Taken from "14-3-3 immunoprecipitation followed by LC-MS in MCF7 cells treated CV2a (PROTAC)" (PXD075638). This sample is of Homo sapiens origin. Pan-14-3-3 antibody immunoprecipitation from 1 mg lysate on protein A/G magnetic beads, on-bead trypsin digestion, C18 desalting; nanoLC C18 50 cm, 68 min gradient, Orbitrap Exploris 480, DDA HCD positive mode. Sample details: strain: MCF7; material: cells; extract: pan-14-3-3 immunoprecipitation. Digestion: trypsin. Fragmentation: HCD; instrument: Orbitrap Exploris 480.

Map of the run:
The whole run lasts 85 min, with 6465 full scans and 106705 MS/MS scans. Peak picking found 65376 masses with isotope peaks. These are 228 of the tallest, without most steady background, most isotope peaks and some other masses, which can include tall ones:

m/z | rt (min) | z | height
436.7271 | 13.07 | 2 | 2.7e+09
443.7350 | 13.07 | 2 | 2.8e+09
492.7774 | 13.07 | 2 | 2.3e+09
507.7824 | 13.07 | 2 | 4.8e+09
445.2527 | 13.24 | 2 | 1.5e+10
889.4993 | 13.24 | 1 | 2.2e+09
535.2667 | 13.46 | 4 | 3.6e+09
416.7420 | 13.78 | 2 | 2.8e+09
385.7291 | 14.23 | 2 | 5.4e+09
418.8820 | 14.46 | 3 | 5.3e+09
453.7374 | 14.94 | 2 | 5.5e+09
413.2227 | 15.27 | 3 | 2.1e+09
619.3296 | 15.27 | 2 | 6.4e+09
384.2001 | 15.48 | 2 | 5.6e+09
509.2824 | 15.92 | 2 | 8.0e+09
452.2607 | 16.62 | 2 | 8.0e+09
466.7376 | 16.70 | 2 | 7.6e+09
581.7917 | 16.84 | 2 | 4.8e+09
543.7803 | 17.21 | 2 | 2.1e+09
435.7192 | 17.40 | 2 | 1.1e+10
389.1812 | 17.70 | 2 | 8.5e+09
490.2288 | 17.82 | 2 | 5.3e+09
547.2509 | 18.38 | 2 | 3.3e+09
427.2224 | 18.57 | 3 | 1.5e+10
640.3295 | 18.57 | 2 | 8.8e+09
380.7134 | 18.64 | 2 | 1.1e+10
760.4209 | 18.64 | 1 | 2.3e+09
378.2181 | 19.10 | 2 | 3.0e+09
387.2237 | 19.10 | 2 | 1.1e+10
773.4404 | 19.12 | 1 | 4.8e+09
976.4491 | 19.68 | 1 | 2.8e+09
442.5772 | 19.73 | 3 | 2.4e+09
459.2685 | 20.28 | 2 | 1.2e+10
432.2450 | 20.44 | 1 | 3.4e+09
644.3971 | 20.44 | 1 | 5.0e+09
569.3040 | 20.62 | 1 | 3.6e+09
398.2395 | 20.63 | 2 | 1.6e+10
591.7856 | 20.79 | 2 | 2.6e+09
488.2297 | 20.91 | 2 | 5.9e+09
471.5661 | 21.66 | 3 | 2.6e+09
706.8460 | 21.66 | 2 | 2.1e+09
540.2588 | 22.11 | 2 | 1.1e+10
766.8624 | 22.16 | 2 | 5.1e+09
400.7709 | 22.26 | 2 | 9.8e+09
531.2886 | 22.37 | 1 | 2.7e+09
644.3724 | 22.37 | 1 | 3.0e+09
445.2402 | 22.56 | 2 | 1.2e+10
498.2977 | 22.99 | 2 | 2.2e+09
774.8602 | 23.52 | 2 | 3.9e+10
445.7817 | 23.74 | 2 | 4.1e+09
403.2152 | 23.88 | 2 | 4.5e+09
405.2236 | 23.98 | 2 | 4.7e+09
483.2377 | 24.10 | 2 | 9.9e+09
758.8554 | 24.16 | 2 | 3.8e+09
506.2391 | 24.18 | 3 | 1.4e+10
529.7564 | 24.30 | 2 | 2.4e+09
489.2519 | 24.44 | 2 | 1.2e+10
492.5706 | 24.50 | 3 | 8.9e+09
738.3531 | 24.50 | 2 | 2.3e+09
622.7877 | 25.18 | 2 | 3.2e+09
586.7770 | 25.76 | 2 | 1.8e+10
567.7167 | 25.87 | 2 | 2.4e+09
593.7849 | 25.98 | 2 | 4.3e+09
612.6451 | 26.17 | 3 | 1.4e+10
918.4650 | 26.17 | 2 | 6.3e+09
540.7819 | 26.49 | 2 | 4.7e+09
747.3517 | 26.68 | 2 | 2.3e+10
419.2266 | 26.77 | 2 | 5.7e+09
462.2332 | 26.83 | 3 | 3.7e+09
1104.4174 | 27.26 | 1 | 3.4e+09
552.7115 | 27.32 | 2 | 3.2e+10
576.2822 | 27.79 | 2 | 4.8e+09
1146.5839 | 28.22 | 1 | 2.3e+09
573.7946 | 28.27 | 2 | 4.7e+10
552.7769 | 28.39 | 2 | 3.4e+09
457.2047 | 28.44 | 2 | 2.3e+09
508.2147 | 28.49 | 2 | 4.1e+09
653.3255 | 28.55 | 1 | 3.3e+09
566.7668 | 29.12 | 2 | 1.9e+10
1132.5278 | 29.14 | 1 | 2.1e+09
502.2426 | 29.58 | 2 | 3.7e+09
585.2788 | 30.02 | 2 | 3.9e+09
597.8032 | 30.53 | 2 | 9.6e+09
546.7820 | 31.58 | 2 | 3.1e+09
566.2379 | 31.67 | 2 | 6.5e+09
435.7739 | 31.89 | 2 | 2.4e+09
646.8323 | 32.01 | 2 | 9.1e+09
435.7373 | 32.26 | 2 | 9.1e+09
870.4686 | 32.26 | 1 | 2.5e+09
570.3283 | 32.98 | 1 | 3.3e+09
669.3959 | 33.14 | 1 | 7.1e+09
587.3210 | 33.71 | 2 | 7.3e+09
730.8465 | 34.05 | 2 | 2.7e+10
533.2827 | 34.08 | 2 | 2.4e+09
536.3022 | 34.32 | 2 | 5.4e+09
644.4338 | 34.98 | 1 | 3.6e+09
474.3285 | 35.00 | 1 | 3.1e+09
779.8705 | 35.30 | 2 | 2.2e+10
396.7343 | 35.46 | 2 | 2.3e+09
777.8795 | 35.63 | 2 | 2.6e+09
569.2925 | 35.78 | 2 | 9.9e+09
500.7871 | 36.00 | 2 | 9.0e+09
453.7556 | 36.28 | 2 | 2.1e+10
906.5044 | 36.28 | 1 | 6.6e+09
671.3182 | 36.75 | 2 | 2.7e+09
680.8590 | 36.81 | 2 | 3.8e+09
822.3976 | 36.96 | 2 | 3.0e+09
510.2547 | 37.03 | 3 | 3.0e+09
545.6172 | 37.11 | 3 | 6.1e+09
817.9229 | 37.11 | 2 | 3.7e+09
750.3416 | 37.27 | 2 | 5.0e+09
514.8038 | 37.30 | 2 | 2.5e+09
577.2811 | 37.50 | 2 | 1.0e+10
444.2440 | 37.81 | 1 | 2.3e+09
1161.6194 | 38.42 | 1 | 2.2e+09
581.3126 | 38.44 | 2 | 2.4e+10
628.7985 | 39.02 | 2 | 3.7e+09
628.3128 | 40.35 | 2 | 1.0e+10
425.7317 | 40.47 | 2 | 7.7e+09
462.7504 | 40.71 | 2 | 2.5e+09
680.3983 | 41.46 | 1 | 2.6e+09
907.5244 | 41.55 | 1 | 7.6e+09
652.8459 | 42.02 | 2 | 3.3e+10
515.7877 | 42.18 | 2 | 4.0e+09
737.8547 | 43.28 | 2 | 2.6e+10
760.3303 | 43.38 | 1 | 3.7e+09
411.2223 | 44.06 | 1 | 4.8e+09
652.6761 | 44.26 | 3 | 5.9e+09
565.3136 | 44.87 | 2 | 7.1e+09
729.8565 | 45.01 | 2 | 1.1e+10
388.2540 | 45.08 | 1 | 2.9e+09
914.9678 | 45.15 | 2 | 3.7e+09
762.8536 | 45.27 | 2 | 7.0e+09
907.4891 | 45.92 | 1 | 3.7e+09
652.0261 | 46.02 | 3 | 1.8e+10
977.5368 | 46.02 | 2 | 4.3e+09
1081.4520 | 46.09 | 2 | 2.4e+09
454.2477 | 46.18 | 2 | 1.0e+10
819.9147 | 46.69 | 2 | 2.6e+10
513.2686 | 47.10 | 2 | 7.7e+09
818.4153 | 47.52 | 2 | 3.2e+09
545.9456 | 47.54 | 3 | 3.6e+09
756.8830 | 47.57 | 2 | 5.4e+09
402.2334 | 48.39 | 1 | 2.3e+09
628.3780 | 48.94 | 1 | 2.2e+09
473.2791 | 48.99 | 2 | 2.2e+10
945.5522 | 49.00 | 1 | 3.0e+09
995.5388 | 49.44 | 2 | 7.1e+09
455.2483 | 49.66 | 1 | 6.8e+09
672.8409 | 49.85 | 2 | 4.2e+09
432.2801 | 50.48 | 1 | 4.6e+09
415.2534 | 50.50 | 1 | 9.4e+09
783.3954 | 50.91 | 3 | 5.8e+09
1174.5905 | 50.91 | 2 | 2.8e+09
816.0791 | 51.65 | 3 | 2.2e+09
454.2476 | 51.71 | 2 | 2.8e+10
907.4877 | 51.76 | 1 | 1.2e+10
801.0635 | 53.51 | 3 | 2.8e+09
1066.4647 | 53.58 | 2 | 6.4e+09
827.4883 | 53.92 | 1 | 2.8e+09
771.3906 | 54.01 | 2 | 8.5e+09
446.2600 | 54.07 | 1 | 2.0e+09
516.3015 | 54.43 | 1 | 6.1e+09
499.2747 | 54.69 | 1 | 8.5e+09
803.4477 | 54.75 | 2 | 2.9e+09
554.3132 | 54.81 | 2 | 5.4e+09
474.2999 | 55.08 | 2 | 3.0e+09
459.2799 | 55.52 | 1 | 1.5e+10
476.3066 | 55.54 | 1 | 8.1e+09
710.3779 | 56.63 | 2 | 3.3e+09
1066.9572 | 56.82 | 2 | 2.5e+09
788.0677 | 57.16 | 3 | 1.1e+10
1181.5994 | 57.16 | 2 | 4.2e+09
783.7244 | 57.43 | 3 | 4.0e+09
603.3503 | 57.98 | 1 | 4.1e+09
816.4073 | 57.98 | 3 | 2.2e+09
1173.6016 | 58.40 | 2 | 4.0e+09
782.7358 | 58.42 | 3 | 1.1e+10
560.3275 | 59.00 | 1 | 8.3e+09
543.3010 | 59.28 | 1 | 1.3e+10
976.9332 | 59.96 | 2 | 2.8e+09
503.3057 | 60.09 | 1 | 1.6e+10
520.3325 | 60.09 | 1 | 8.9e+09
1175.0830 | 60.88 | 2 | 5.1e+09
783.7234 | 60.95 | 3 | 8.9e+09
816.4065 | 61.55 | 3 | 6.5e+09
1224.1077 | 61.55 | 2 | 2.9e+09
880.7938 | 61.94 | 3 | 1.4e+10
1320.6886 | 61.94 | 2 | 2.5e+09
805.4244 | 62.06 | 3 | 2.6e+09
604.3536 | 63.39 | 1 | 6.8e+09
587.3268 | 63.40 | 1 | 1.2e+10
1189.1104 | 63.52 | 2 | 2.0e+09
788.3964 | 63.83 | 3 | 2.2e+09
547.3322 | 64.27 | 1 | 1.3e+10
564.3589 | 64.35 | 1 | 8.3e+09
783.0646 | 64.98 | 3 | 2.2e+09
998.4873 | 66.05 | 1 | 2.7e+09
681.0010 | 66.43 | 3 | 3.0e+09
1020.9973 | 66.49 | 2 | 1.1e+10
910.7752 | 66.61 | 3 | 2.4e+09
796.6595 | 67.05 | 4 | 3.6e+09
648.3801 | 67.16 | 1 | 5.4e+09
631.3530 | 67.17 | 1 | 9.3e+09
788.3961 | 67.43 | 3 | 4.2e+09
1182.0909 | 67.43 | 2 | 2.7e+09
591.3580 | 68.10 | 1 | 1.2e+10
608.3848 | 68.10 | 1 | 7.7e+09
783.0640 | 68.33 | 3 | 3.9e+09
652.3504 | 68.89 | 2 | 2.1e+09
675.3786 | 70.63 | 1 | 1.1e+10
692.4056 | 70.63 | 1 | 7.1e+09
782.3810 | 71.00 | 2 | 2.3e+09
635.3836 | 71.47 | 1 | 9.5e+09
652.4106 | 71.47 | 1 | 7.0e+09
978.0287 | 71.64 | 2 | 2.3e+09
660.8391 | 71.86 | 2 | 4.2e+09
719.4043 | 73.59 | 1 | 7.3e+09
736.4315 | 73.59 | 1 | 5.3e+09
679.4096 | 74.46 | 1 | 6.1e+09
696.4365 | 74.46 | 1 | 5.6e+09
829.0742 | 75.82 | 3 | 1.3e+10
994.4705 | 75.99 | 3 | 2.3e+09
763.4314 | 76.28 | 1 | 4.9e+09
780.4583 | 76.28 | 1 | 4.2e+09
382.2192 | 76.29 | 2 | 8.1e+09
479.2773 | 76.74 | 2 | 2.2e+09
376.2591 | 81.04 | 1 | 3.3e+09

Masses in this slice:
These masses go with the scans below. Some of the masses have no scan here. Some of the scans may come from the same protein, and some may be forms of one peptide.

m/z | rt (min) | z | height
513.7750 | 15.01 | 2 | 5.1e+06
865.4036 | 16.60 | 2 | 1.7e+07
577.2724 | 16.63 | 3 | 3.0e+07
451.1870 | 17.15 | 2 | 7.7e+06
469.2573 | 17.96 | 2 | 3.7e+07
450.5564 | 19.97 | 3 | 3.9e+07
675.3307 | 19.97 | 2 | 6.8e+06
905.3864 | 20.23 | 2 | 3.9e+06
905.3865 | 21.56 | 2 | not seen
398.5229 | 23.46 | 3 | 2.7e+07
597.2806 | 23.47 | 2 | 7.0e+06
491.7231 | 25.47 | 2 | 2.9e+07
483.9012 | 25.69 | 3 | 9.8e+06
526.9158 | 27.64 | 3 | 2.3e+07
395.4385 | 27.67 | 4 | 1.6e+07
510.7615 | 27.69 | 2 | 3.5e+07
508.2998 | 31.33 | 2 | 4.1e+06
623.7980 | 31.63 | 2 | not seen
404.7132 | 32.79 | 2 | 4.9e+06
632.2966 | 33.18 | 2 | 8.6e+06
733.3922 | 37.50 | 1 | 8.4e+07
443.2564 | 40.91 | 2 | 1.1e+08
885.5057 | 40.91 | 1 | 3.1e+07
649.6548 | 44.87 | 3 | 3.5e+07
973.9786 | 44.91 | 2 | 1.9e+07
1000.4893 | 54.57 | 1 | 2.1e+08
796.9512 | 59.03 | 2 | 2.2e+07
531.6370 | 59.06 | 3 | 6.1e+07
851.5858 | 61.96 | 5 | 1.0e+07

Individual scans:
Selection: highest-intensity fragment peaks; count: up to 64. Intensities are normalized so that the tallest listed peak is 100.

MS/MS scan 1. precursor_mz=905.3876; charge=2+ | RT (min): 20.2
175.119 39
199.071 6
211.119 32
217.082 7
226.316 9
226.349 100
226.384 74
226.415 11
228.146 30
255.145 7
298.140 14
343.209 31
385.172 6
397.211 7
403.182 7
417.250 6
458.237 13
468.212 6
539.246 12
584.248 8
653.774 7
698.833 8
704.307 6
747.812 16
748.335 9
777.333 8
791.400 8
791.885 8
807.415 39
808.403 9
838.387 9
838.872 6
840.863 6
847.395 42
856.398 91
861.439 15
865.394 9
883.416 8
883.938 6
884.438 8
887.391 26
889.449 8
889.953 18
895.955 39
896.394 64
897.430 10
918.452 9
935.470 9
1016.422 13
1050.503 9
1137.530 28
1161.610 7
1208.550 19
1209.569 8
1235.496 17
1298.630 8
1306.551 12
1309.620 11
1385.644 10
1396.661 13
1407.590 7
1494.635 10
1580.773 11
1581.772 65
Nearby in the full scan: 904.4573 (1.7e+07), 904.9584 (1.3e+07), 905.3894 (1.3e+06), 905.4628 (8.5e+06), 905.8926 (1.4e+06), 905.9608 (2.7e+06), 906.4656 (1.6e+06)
First choice: ESVSTASDQPSHS[+79.9663]LER
Match confidence: 80%
Next best: ESVSTASDQPS[+79.9663]HSLER, 15%
The fragments leave the site open.
Source protein: Partitioning defective 3 homolog (PARD3, Q8TEW0)
Identified fragments for the leading candidate:
856.398 prec-H3PO4²⁺
896.394 prec-H2O²⁺
175.119 y1
807.415 y7-H3PO4
1137.530 y10-H3PO4
887.391 b9-H2O
1208.550 y11-H3PO4
1235.496 y10
747.812 y13²⁺
298.140 b3-H2O
1016.422 y8-NH3
1396.661 y13-H3PO4
1306.551 y11
1309.620 y12-H3PO4
1494.635 y13
935.470 y8-H3PO4
1050.503 y9-H3PO4
698.833 y13-H3PO4²⁺
777.333 b8
791.885 y15-H3PO4²⁺
584.248 y4
653.774 y11²⁺
217.082 b2
403.182 b4
1407.590 y12
199.071 b2-H2O
385.172 b4-H2O
840.863 y15²⁺
417.250 y3
704.307 y12²⁺

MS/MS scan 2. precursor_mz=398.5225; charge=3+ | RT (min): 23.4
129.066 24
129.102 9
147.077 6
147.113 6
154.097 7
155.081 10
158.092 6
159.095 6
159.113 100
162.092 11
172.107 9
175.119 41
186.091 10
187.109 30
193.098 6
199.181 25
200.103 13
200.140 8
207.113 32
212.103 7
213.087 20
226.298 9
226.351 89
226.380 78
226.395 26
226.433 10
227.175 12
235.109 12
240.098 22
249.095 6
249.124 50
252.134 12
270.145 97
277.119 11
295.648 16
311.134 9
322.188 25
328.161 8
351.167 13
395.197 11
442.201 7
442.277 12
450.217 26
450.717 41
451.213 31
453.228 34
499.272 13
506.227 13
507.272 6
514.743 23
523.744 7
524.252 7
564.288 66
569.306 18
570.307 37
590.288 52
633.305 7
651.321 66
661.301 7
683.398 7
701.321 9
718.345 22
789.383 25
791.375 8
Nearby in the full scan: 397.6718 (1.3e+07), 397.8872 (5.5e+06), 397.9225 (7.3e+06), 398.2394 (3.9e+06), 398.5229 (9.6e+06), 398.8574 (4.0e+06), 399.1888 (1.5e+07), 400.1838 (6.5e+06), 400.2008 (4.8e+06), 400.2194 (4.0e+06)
First choice: FEQAQHMFR
Match confidence: 99%
Next best: none in contention
Source protein: Partitioning defective 3 homolog (PARD3, Q8TEW0)
Identified fragments:
590.288 y4
249.124 a2
175.119 y1
450.717 y7-NH3²⁺
453.228 y3
789.383 y6
322.188 y2
514.743 y8-H2O²⁺
718.345 y5
295.648 y4²⁺
351.167 y5-NH3²⁺
395.197 y6²⁺
277.119 b2
701.321 y5-NH3
328.161 int. QAQ
523.744 y8²⁺
158.092 y1-NH3

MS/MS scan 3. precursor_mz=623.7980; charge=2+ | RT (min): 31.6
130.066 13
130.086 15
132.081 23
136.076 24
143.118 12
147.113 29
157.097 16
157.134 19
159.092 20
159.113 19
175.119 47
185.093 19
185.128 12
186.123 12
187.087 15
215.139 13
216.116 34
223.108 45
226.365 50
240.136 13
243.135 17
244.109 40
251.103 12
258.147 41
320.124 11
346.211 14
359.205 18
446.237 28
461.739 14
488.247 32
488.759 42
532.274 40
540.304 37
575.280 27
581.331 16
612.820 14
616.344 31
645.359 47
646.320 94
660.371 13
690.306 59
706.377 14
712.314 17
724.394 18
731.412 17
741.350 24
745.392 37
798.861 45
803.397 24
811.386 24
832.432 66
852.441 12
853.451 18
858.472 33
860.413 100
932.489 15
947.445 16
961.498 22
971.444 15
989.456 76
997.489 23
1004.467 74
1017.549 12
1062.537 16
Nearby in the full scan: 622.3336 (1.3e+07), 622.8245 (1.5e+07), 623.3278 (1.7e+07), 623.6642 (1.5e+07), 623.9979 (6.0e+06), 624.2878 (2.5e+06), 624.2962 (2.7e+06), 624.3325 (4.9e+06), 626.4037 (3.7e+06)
First choice: SGIEGLDESPSR
Match confidence: 99%
Next best: none in contention
Source protein: Partitioning defective 3 homolog (PARD3, Q8TEW0)
Identified fragments:
860.413 y8
989.456 y9
690.306 y6
175.119 y1
258.147 b3
446.237 y4
575.280 y5
803.397 y7
359.205 y3
971.444 y9-H2O
240.136 b3-H2O

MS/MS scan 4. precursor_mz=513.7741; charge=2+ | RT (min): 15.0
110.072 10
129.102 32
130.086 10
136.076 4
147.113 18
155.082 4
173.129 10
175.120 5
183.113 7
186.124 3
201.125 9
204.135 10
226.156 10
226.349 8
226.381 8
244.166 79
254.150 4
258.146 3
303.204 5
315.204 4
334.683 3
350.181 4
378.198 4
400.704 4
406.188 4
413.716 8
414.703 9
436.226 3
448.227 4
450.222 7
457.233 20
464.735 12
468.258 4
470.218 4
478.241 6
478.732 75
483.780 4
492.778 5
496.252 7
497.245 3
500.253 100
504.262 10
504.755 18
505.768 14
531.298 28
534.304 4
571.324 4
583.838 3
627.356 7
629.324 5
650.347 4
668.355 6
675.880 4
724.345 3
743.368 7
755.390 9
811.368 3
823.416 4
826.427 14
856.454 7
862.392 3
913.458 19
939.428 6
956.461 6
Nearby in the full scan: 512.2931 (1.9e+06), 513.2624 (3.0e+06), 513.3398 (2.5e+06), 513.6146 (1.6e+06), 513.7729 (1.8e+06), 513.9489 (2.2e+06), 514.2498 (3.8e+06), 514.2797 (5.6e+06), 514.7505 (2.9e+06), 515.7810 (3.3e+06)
First choice: LSASHPMVGK
Match confidence: 99%
Next best: none in contention
Source protein: Partitioning defective 3 homolog (PARD3, Q8TEW0)
Identified fragments:
244.166 a3
129.102 y1-H2O
531.298 y5
457.233 y9²⁺
913.458 y9
147.113 y1
826.427 y8
204.135 y2
110.072 imm. H
173.129 a2
130.086 y1-NH3
755.390 y7
201.125 b2
413.716 y8²⁺
496.252 b5
183.113 b2-H2O
478.241 b5-H2O
668.355 y6
303.204 y3
378.198 y7²⁺
823.416 b8
448.227 y9-H2O²⁺
254.150 b3-H2O
468.258 a5
186.124 y2-H2O
334.683 y6²⁺
724.345 b7

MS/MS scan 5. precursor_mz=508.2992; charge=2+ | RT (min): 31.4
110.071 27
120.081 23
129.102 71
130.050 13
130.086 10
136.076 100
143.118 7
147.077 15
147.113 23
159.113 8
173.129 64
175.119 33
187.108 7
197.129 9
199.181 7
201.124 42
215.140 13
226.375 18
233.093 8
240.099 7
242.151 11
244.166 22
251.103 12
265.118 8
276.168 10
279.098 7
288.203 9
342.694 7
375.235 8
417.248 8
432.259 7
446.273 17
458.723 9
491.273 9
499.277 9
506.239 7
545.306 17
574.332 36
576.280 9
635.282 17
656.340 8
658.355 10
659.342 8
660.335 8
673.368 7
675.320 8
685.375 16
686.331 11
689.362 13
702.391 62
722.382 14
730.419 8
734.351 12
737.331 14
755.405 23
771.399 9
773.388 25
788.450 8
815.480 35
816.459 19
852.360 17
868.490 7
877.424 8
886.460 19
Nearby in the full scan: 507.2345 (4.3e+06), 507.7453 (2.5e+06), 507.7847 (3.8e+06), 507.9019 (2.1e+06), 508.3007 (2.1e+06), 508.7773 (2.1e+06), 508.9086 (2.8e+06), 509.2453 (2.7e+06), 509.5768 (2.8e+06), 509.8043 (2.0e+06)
First choice: SLIQQAVTR
Match confidence: 99%
Next best: none in contention
Source protein: Partitioning defective 3 homolog (PARD3, Q8TEW0)
Identified fragments:
173.129 a2
702.391 y6
201.124 b2
574.332 y5
815.480 y7
175.119 y1
446.273 y4
276.168 y2
375.235 y3
342.694 y6-H2O²⁺

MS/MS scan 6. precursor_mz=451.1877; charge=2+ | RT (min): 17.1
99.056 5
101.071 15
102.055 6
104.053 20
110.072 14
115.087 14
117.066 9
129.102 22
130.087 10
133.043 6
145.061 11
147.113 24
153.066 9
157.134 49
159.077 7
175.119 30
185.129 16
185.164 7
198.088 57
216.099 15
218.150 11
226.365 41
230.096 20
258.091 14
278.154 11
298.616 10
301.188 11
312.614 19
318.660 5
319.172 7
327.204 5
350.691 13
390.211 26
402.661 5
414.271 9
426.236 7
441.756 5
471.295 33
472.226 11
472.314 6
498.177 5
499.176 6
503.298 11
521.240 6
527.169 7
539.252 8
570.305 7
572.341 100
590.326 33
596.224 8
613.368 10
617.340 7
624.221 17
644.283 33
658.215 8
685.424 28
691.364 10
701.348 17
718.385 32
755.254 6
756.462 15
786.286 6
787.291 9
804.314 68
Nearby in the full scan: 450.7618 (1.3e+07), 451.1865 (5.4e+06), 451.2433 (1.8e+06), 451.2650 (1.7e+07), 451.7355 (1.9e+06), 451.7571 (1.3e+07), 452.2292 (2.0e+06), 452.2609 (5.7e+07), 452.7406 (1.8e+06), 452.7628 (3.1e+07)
First choice: PC[+57.0215]GDGHMK
Match confidence: 98%
Next best: none in contention
Source protein: Partitioning defective 3 homolog (PARD3, Q8TEW0)
Identified fragments:
804.314 y7
644.283 y6
147.113 y1
129.102 y1-H2O
104.053 imm. M
230.096 a2
312.614 b6²⁺
624.221 b6
110.072 imm. H
258.091 b2
278.154 y2
130.087 y1-NH3
787.291 y7-NH3
596.224 a6
133.043 imm. C(cam)
755.254 b7
402.661 y7²⁺

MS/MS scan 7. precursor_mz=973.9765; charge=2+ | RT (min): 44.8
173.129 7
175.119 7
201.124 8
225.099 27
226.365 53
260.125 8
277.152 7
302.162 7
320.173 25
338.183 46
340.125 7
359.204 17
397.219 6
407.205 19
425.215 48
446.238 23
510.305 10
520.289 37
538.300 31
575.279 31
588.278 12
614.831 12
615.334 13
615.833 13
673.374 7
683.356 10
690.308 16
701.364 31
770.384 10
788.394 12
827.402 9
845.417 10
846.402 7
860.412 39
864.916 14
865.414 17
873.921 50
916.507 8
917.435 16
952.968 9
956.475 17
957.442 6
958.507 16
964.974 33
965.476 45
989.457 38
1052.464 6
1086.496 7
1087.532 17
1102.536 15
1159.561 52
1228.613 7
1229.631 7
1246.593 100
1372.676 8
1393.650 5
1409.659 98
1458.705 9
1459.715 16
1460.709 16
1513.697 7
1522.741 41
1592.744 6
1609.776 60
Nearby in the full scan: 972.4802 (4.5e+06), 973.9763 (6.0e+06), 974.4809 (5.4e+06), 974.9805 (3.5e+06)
Against scan 3, the neutral mass is about 700.36 Da heavier. Shared peaks include that scan's y1, y3, y4, y5, y6, y8 and y9. Shifted by that mass: scan 3's b3 to 958.507 (b9 here).
First choice: ISHSLYSGIEGLDESPSR
Match confidence: 99%
Next best: none in contention
Source protein: Partitioning defective 3 homolog (PARD3, Q8TEW0)
Identified fragments:
1246.593 y12
1409.659 y13
1609.776 y15
1159.561 y11
873.921 y16²⁺
425.215 b4
338.183 b3
965.476 prec-H2O²⁺+i
1522.741 y14
860.412 y8
989.457 y9
520.289 b5-H2O
964.974 prec-H2O²⁺
538.300 b5
575.279 y5
701.364 b6
225.099 int. SH
320.173 b3-H2O
446.238 y4
407.205 b4-H2O
359.204 y3
865.414 y16-NH3²⁺
690.308 y6
917.435 y17²⁺
958.507 b9
1102.536 y10
864.916 y16-H2O²⁺
788.394 b7
845.417 b8
770.384 b7-H2O
510.305 a5
683.356 b6-H2O
827.402 b8-H2O
201.124 b2
1372.676 b13
175.119 y1
173.129 a2
1592.744 y15-NH3
397.219 a4

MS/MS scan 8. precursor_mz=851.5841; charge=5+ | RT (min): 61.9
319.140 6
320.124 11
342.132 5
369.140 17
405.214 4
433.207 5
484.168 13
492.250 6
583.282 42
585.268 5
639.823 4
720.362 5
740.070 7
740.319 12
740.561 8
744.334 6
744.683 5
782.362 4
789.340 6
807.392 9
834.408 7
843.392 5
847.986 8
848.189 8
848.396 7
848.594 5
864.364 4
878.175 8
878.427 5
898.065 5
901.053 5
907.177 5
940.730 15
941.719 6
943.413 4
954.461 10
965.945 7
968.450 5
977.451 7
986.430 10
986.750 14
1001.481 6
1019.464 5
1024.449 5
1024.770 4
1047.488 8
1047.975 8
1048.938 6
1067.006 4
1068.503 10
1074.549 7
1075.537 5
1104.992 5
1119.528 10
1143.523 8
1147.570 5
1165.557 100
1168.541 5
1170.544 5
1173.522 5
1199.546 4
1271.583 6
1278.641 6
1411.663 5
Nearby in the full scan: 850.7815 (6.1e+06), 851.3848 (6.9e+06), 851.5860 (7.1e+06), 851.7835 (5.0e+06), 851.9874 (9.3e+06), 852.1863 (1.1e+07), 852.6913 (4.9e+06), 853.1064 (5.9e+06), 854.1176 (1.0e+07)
First choice: QEQDEDGTEEDNSRVEPVGHADTGLEHIPNFSLDDMVK via the M+1 peak
Match confidence: 55%
Next best: none in contention
Source protein: Partitioning defective 3 homolog (PARD3, Q8TEW0), if the peptide is right
Identified fragments:
1165.557 y10
583.282 y10²⁺
369.140 b3-NH3
484.168 b4-NH3
1068.503 y9
954.461 y8
807.392 y7
848.189 prec-NH3⁵⁺+i
847.986 prec-NH3⁵⁺
848.396 prec-NH3⁵⁺+2i
492.250 y4
1048.938 b19-H2O²⁺
1001.481 y18²⁺
1278.641 y11
720.362 y6
848.594 prec-NH3⁵⁺+3i
639.823 y11²⁺

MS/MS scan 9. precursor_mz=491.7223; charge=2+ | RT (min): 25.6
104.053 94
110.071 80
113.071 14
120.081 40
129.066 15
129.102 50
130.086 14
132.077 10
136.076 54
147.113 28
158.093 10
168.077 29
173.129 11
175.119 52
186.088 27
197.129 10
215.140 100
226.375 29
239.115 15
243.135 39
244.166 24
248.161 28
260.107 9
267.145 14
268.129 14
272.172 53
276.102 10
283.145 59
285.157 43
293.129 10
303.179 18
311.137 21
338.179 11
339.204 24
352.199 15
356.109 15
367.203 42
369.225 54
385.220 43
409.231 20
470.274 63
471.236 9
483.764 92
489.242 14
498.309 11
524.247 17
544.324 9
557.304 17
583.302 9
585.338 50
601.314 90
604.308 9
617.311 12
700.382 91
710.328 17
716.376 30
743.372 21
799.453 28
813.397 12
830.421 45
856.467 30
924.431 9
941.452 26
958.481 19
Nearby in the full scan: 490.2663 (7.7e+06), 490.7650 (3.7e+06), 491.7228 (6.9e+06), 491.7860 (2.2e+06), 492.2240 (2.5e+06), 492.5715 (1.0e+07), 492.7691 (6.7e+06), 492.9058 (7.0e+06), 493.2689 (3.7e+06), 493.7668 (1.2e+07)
First choice: [-17.0265]-QEDAFHPR
Match confidence: 90%
Next best: none in contention
Source protein: Partitioning defective 3 homolog (PARD3, Q8TEW0)
Identified fragments:
110.071 imm. H
272.172 y2
175.119 y1
120.081 imm. F
409.231 y3
356.109 b3
158.093 y1-NH3
Probably mixed in: LESGMQNMSIHTK, 3+, precursor 492.57. Ions: y1 147.113, b2 243.135, y2 248.161, y3 385.220, y5 585.338, y6 716.376, y7 830.421, y8 958.481

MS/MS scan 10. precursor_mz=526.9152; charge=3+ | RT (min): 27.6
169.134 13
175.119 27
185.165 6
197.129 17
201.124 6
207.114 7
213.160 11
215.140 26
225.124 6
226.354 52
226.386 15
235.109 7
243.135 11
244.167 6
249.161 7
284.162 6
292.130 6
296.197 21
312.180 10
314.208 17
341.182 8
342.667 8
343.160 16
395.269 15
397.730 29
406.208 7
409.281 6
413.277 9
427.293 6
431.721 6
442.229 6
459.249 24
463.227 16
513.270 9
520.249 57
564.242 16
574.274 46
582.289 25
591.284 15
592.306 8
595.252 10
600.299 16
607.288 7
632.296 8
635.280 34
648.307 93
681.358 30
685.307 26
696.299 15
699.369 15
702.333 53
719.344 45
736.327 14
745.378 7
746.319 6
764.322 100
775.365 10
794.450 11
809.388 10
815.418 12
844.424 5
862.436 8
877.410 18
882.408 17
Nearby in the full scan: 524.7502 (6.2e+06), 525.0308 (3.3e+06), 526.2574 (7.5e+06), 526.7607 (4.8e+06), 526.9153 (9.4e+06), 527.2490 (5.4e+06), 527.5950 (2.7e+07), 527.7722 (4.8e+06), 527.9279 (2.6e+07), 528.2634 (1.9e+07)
First choice: ERDYAEIQDFHR
Match confidence: 99%
Next best: none in contention
Source protein: Partitioning defective 3 homolog (PARD3, Q8TEW0)
Identified fragments:
764.322 b6
702.333 y5
574.274 y4
635.280 b5
175.119 y1
685.307 y5-NH3
459.249 y3
877.410 b7
343.160 y5-NH3²⁺
564.242 b4
736.327 a6
815.418 y6
312.180 y2
342.667 y5-H2O²⁺
607.288 a5
442.229 int. AEIQ
746.319 b6-H2O

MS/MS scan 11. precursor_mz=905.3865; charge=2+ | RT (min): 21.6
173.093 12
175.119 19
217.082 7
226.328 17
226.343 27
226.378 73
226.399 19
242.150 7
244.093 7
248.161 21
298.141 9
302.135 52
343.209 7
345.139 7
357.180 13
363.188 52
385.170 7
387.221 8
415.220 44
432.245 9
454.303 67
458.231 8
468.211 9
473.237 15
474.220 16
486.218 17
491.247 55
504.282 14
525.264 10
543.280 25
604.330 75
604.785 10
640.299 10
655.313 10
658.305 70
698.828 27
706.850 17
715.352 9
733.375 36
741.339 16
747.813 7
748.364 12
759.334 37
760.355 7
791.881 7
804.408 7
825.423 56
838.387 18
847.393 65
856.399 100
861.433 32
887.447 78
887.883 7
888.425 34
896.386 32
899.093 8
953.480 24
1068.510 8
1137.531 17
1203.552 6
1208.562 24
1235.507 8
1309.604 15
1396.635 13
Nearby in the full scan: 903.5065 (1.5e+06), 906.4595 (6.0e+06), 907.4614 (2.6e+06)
First choice: ESVSTAS[+79.9663]DQPSHSLER
Match confidence: 99%
Next best: none in contention
Source protein: Partitioning defective 3 homolog (PARD3, Q8TEW0)
Identified fragments:
856.399 prec-H3PO4²⁺
825.423 y7
896.386 prec-H2O²⁺
698.828 y13-H3PO4²⁺
953.480 y8
1208.562 y11-H3PO4
175.119 y1
486.218 b5-H2O
1137.531 y10-H3PO4
1309.604 y12-H3PO4
504.282 y4
1396.635 y13-H3PO4
748.364 y14-H3PO4²⁺
655.313 y12-H3PO4²⁺
604.785 y11-H3PO4²⁺
298.141 b3-H2O
1068.510 y9
1235.507 y10
385.170 b4-H2O
217.082 b2
791.881 y15-H3PO4²⁺
747.813 y13²⁺

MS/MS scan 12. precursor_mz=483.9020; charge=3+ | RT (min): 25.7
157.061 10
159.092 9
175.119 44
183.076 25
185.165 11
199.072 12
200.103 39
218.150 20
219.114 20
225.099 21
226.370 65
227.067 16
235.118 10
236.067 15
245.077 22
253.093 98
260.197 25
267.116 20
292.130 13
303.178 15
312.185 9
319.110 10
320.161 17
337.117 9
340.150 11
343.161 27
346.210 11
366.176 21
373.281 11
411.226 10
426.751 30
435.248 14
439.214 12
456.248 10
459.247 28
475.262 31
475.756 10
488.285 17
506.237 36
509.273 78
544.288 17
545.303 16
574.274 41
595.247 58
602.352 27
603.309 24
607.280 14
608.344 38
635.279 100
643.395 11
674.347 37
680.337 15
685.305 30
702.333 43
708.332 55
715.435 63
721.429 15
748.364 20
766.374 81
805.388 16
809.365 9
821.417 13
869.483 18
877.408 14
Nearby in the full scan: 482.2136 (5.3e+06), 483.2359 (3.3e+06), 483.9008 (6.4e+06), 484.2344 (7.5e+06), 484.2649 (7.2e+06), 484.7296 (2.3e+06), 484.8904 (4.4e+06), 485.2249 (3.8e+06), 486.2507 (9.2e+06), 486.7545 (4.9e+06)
Against scan 10, the neutral mass is about 129.04 Da lighter. Recurring here: scan 10's y1, y3, y4 and y5. Moved by the same mass: that scan's b5 to 506.237 (b4 here), b6 to 635.279 (b5 here), b7 to 748.364 (b6 here).
First choice: RDYAEIQDFHR
Match confidence: 99%
Next best: none in contention
Source protein: Partitioning defective 3 homolog (PARD3, Q8TEW0)
Identified fragments:
635.279 b5
175.119 y1
702.333 y5
574.274 y4
506.237 b4
685.305 y5-NH3
459.247 y3
343.161 y5-NH3²⁺
366.176 b6-NH3²⁺
748.364 b6
607.280 a5

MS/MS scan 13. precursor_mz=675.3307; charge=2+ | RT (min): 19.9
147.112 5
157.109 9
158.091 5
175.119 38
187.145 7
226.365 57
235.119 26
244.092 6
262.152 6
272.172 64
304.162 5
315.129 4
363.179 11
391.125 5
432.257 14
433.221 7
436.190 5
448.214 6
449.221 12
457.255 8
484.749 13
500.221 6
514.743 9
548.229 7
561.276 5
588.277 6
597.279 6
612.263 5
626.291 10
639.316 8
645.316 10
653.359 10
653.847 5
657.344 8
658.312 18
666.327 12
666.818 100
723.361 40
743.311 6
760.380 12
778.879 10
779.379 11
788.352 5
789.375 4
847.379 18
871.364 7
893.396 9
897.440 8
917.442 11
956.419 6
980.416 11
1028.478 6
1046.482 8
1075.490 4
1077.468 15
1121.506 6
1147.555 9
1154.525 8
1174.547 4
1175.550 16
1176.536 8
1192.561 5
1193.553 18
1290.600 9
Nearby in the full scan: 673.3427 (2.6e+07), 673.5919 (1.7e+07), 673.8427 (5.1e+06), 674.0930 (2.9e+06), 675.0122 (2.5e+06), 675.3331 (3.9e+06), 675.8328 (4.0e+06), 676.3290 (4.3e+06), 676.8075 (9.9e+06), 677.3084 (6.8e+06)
Relative to scan 2, the neutral mass is about 156.10 Da heavier. Recurring here: scan 2's y1 and y6. Moved by the same mass: that scan's b2 to 433.221 (b3 here).
First choice: RFEQAQHMFR
Match confidence: 99%
Next best: none in contention
Source protein: Partitioning defective 3 homolog (PARD3, Q8TEW0)
Identified fragments:
666.818 prec-NH3²⁺
175.119 y1
1193.553 y9
1175.550 b9
449.221 b7²⁺
666.327 prec-H2O²⁺
760.380 b6
917.442 y7
1147.555 a9
514.743 b8²⁺
157.109 y1-H2O
1176.536 y9-NH3
897.440 b7
1046.482 y8
433.221 b3
588.277 b9²⁺
1028.478 b8
597.279 y9²⁺
158.091 y1-NH3
561.276 b4
789.375 y6

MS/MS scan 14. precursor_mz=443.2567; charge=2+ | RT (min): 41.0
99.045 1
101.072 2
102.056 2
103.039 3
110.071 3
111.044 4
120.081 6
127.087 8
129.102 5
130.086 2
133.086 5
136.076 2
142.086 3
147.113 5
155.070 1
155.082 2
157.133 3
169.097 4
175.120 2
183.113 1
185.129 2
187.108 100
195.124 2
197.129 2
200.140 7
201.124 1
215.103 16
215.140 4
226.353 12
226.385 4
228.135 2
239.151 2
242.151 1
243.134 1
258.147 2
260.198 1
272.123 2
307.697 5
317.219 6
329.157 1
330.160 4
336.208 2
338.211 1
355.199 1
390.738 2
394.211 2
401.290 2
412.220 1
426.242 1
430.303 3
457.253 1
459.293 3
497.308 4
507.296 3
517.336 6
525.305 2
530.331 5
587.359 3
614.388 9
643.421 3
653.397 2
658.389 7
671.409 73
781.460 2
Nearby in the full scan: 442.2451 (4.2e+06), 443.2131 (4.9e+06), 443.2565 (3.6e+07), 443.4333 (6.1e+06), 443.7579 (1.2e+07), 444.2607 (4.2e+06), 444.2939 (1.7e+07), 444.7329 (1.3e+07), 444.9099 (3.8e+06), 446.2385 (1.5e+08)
First choice: DVGPSLGLK
Match confidence: 99%
Next best: none in contention
Source protein: Partitioning defective 3 homolog (PARD3, Q8TEW0)
Identified fragments:
187.108 a2
671.409 y7
215.103 b2
614.388 y6
127.087 int. GP-CO
317.219 y3
517.336 y5
307.697 y6²⁺
147.113 y1
129.102 y1-H2O
430.303 y4
272.123 b3
130.086 y1-NH3
336.208 y7²⁺
653.397 y7-H2O
155.082 int. GP
258.147 int. SLG
183.113 int. SL-H2O
260.198 y2
355.199 int. GPSL
201.124 int. SL

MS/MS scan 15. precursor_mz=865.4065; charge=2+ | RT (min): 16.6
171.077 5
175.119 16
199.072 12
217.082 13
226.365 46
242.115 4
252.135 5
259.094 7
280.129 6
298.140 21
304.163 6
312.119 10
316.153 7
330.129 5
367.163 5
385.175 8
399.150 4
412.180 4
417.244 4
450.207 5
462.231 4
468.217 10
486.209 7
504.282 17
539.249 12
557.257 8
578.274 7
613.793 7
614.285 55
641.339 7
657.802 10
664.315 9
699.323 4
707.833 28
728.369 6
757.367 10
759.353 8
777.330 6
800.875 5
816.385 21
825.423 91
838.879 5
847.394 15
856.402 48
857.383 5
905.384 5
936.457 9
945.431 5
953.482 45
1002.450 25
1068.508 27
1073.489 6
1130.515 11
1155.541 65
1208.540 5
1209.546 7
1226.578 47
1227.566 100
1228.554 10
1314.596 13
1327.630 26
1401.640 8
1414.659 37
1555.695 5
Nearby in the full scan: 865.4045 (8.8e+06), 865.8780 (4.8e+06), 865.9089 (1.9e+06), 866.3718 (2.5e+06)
Against scan 11, the neutral mass is about 79.96 Da lighter. Recurring here: that scan's b2, y1, y4, y7, y8 and y9. Shifted by that mass, divided by the ion's charge: scan 11's y10 to 1155.541, y13²⁺ to 707.833.
First choice: ESVSTASDQPSHSLER
Match confidence: 99%
Next best: none in contention
Source protein: Partitioning defective 3 homolog (PARD3, Q8TEW0)
Identified fragments:
825.423 y7
1155.541 y10
856.402 prec-H2O²⁺
1226.578 y11
953.482 y8
1414.659 y13
707.833 y13²⁺
1068.508 y9
1327.630 y12
298.140 b3-H2O
504.282 y4
175.119 y1
217.082 b2
199.072 b2-H2O
757.367 y14²⁺
936.457 y8-NH3
664.315 y12²⁺
557.257 b6-H2O
385.175 b4-H2O
613.793 y11²⁺
641.339 y5
316.153 b3
578.274 y10²⁺
1209.546 y11-NH3
728.369 y6
777.330 b8
304.163 y2
450.207 int. QPSH
800.875 y15²⁺
905.384 b9
1555.695 b15
417.244 y3
699.323 y13-NH3²⁺
Probably mixed in: EEASSPGAGEGPAEEGTR, 2+, precursor 865.88. Ions: b2 259.094, b3 330.129, y4 462.231, y8 816.385, y9 945.431, y10 1002.450, y11 1073.489, y12 1130.515, y13 1227.566, y14 1314.596

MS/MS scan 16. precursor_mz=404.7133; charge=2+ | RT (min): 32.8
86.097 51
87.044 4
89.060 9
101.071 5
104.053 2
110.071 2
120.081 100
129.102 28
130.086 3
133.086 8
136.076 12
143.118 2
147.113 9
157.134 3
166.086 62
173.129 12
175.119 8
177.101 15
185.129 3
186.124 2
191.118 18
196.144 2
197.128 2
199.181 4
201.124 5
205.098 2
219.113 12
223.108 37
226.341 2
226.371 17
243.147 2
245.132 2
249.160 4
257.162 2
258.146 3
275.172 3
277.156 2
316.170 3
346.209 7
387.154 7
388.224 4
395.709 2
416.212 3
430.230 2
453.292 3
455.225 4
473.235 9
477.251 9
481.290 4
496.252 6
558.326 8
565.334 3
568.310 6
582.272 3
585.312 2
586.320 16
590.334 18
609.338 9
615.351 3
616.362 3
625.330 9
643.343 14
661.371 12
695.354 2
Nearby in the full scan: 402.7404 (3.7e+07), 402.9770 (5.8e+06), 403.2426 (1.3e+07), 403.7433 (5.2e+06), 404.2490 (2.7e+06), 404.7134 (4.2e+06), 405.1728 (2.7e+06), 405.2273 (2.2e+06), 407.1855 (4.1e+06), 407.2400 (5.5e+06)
First choice: KGTEGLGF
Match confidence: 98%
Next best: none in contention
Source protein: Partitioning defective 3 homolog (PARD3, Q8TEW0)
Identified fragments:
120.081 imm. F
166.086 y1
86.097 imm. L/I
223.108 y2
586.320 b6
643.343 b7
473.235 b5
625.330 b7-H2O
558.326 a6
568.310 b6-H2O
455.225 b5-H2O
615.351 a7
416.212 b4
395.709 prec-H2O²⁺
186.124 b2
205.098 y2-H2O

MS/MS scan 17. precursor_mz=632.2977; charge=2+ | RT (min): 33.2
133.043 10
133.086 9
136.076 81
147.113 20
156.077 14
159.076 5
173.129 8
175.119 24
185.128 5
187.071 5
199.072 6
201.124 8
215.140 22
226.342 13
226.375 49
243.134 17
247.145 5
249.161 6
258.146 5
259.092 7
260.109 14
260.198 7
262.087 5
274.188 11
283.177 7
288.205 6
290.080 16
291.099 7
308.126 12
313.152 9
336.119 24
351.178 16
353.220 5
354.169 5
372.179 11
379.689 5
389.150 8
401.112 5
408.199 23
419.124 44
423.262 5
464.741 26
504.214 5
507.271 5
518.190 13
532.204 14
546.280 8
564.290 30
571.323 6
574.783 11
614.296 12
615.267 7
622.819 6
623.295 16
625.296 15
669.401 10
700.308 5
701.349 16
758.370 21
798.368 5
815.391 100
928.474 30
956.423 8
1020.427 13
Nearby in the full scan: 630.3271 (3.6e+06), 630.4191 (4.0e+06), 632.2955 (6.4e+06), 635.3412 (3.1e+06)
First choice: N[+0.9840]GYLGGHGFNAR
Match confidence: 99%
Next best: none in contention
Source protein: Partitioning defective 3 homolog (PARD3, Q8TEW0)
Identified fragments:
815.391 y8
136.076 imm. Y
564.290 y5
928.474 y9
464.741 y9²⁺
336.119 b3
175.119 y1
408.199 y8²⁺
758.370 y7
701.349 y6
623.295 prec-H2O²⁺
351.178 y6²⁺
308.126 a3
574.783 y11²⁺
379.689 y7²⁺
798.368 y8-NH3
700.308 b7
507.271 y4

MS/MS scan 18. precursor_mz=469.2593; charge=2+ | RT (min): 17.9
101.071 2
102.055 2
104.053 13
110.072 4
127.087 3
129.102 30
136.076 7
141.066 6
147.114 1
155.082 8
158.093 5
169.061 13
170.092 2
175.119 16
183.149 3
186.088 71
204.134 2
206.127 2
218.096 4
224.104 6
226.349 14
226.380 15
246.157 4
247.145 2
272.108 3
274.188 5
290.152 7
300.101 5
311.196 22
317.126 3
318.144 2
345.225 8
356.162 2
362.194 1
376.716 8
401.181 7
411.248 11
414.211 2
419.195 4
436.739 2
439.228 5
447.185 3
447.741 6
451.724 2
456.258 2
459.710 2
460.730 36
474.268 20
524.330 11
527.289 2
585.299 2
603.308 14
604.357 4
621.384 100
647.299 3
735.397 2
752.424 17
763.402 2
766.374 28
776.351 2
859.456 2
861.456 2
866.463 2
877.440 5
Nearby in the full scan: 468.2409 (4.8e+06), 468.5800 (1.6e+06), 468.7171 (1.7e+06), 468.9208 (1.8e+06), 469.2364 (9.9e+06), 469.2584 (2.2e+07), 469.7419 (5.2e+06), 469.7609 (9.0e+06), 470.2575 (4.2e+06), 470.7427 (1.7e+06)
First choice: ANMPLHVR
Match confidence: 90%
Next best: none in contention
Source protein: Partitioning defective 3 homolog (PARD3, Q8TEW0)
Identified fragments:
621.384 y5
186.088 b2
311.196 y5²⁺
752.424 y6
175.119 y1
169.061 b2-NH3
104.053 imm. M
411.248 y3
524.330 y4
376.716 y6²⁺
274.188 y2
158.093 a2
300.101 b3-NH3
604.357 y5-NH3
110.072 imm. H
317.126 b3
647.299 b6-NH3
866.463 y7
735.397 y6-NH3

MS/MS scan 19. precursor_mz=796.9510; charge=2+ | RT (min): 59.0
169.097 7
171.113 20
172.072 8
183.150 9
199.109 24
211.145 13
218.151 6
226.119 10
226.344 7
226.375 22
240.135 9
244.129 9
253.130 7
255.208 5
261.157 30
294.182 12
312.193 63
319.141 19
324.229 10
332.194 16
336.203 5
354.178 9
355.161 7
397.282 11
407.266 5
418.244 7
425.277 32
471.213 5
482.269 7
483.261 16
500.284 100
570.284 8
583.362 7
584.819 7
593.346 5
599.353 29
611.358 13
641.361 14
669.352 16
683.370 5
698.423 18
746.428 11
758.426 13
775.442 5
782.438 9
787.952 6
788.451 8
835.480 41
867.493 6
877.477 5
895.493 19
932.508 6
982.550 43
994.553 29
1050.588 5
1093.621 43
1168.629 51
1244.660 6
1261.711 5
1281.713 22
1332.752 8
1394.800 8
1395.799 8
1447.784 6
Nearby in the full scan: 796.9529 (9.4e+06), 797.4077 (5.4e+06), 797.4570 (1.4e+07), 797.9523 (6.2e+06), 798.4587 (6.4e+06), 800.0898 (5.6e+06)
First choice: TPIIWFHVVPAANK
Match confidence: 99%
Next best: none in contention
Source protein: Partitioning defective 3 homolog (PARD3, Q8TEW0)
Identified fragments:
500.284 y5
312.193 b3
1168.629 y10
982.550 y9
1093.621 b9
835.480 y8
425.277 b4
261.157 y2
994.553 b8
599.353 y6
199.109 b2
1281.713 y11
171.113 a2
895.493 b7
698.423 y7
483.261 y5-NH3
332.194 y3
641.361 y11²⁺
611.358 b5
758.426 b6
211.145 int. PI
294.182 b3-H2O
397.282 a4
746.428 y13²⁺
324.229 int. PII
240.135 int. PAA
354.178 int. PAAN
244.129 y2-NH3
183.150 int. PI-CO
570.284 int. WFHV
1395.799 y12+i
788.451 prec-H2O²⁺+i
1394.800 y12
1332.752 b12
418.244 y8²⁺
584.819 y10²⁺
583.362 a5
169.097 int. PA
867.493 a7
787.952 prec-H2O²⁺
471.213 int. WFH
407.266 b4-H2O
593.346 b5-H2O
1261.711 b11
336.203 int. HVV
877.477 b7-H2O

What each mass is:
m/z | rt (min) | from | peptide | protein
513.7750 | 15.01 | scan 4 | LSASHPMVGK | PARD3
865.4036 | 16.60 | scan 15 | ESVSTASDQPSHSLER | PARD3
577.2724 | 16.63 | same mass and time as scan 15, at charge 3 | ESVSTASDQPSHSLER | PARD3
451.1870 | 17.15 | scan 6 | PC[+57.0215]GDGHMK | PARD3
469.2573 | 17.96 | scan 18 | ANMPLHVR | PARD3
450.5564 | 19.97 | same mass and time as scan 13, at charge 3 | RFEQAQHMFR | PARD3
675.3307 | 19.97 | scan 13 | RFEQAQHMFR | PARD3
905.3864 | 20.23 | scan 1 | ESVSTASDQPSHS[+79.9663]LER (site uncertain) | PARD3
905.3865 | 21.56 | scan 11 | ESVSTAS[+79.9663]DQPSHSLER | PARD3
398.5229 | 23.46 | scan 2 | FEQAQHMFR | PARD3
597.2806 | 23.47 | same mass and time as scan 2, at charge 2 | FEQAQHMFR | PARD3
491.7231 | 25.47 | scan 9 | [-17.0265]-QEDAFHPR | PARD3
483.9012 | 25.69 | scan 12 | RDYAEIQDFHR | PARD3
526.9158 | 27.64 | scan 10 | ERDYAEIQDFHR | PARD3
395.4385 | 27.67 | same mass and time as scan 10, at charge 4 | ERDYAEIQDFHR | PARD3
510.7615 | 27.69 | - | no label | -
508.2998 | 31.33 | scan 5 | SLIQQAVTR | PARD3
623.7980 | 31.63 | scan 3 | SGIEGLDESPSR | PARD3
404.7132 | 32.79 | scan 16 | KGTEGLGF | PARD3
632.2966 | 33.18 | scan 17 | N[+0.9840]GYLGGHGFNAR | PARD3
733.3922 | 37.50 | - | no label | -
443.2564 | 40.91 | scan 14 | DVGPSLGLK | PARD3
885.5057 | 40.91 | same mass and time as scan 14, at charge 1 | DVGPSLGLK | PARD3
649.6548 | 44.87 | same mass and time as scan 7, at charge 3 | ISHSLYSGIEGLDESPSR | PARD3
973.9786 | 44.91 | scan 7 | ISHSLYSGIEGLDESPSR | PARD3
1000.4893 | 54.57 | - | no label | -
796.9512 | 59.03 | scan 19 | TPIIWFHVVPAANK | PARD3
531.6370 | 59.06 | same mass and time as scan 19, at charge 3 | TPIIWFHVVPAANK | PARD3
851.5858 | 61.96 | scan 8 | QEQDEDGTEEDNSRVEPVGHADTGLEHIPNFSLDDMVK via the M+1 peak (uncertain) | PARD3, if the peptide is right

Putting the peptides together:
- Scans 1, 2, 3, 4, 5, 6, 7, 9, 10, 11, 12, 13, 14, 15, 16, 17, 18 and 19: 16 peptides of Partitioning defective 3 homolog (PARD3, Q8TEW0). These scans cover residues 15-22, 25-33, 134-141, 222-231, 336-345, 350-363, 466-473, 547-554, 714-731, 877-885, 961-976, 1077-1088 and 1267-1278 of its 1356 residues. Scan 8 may belong here too.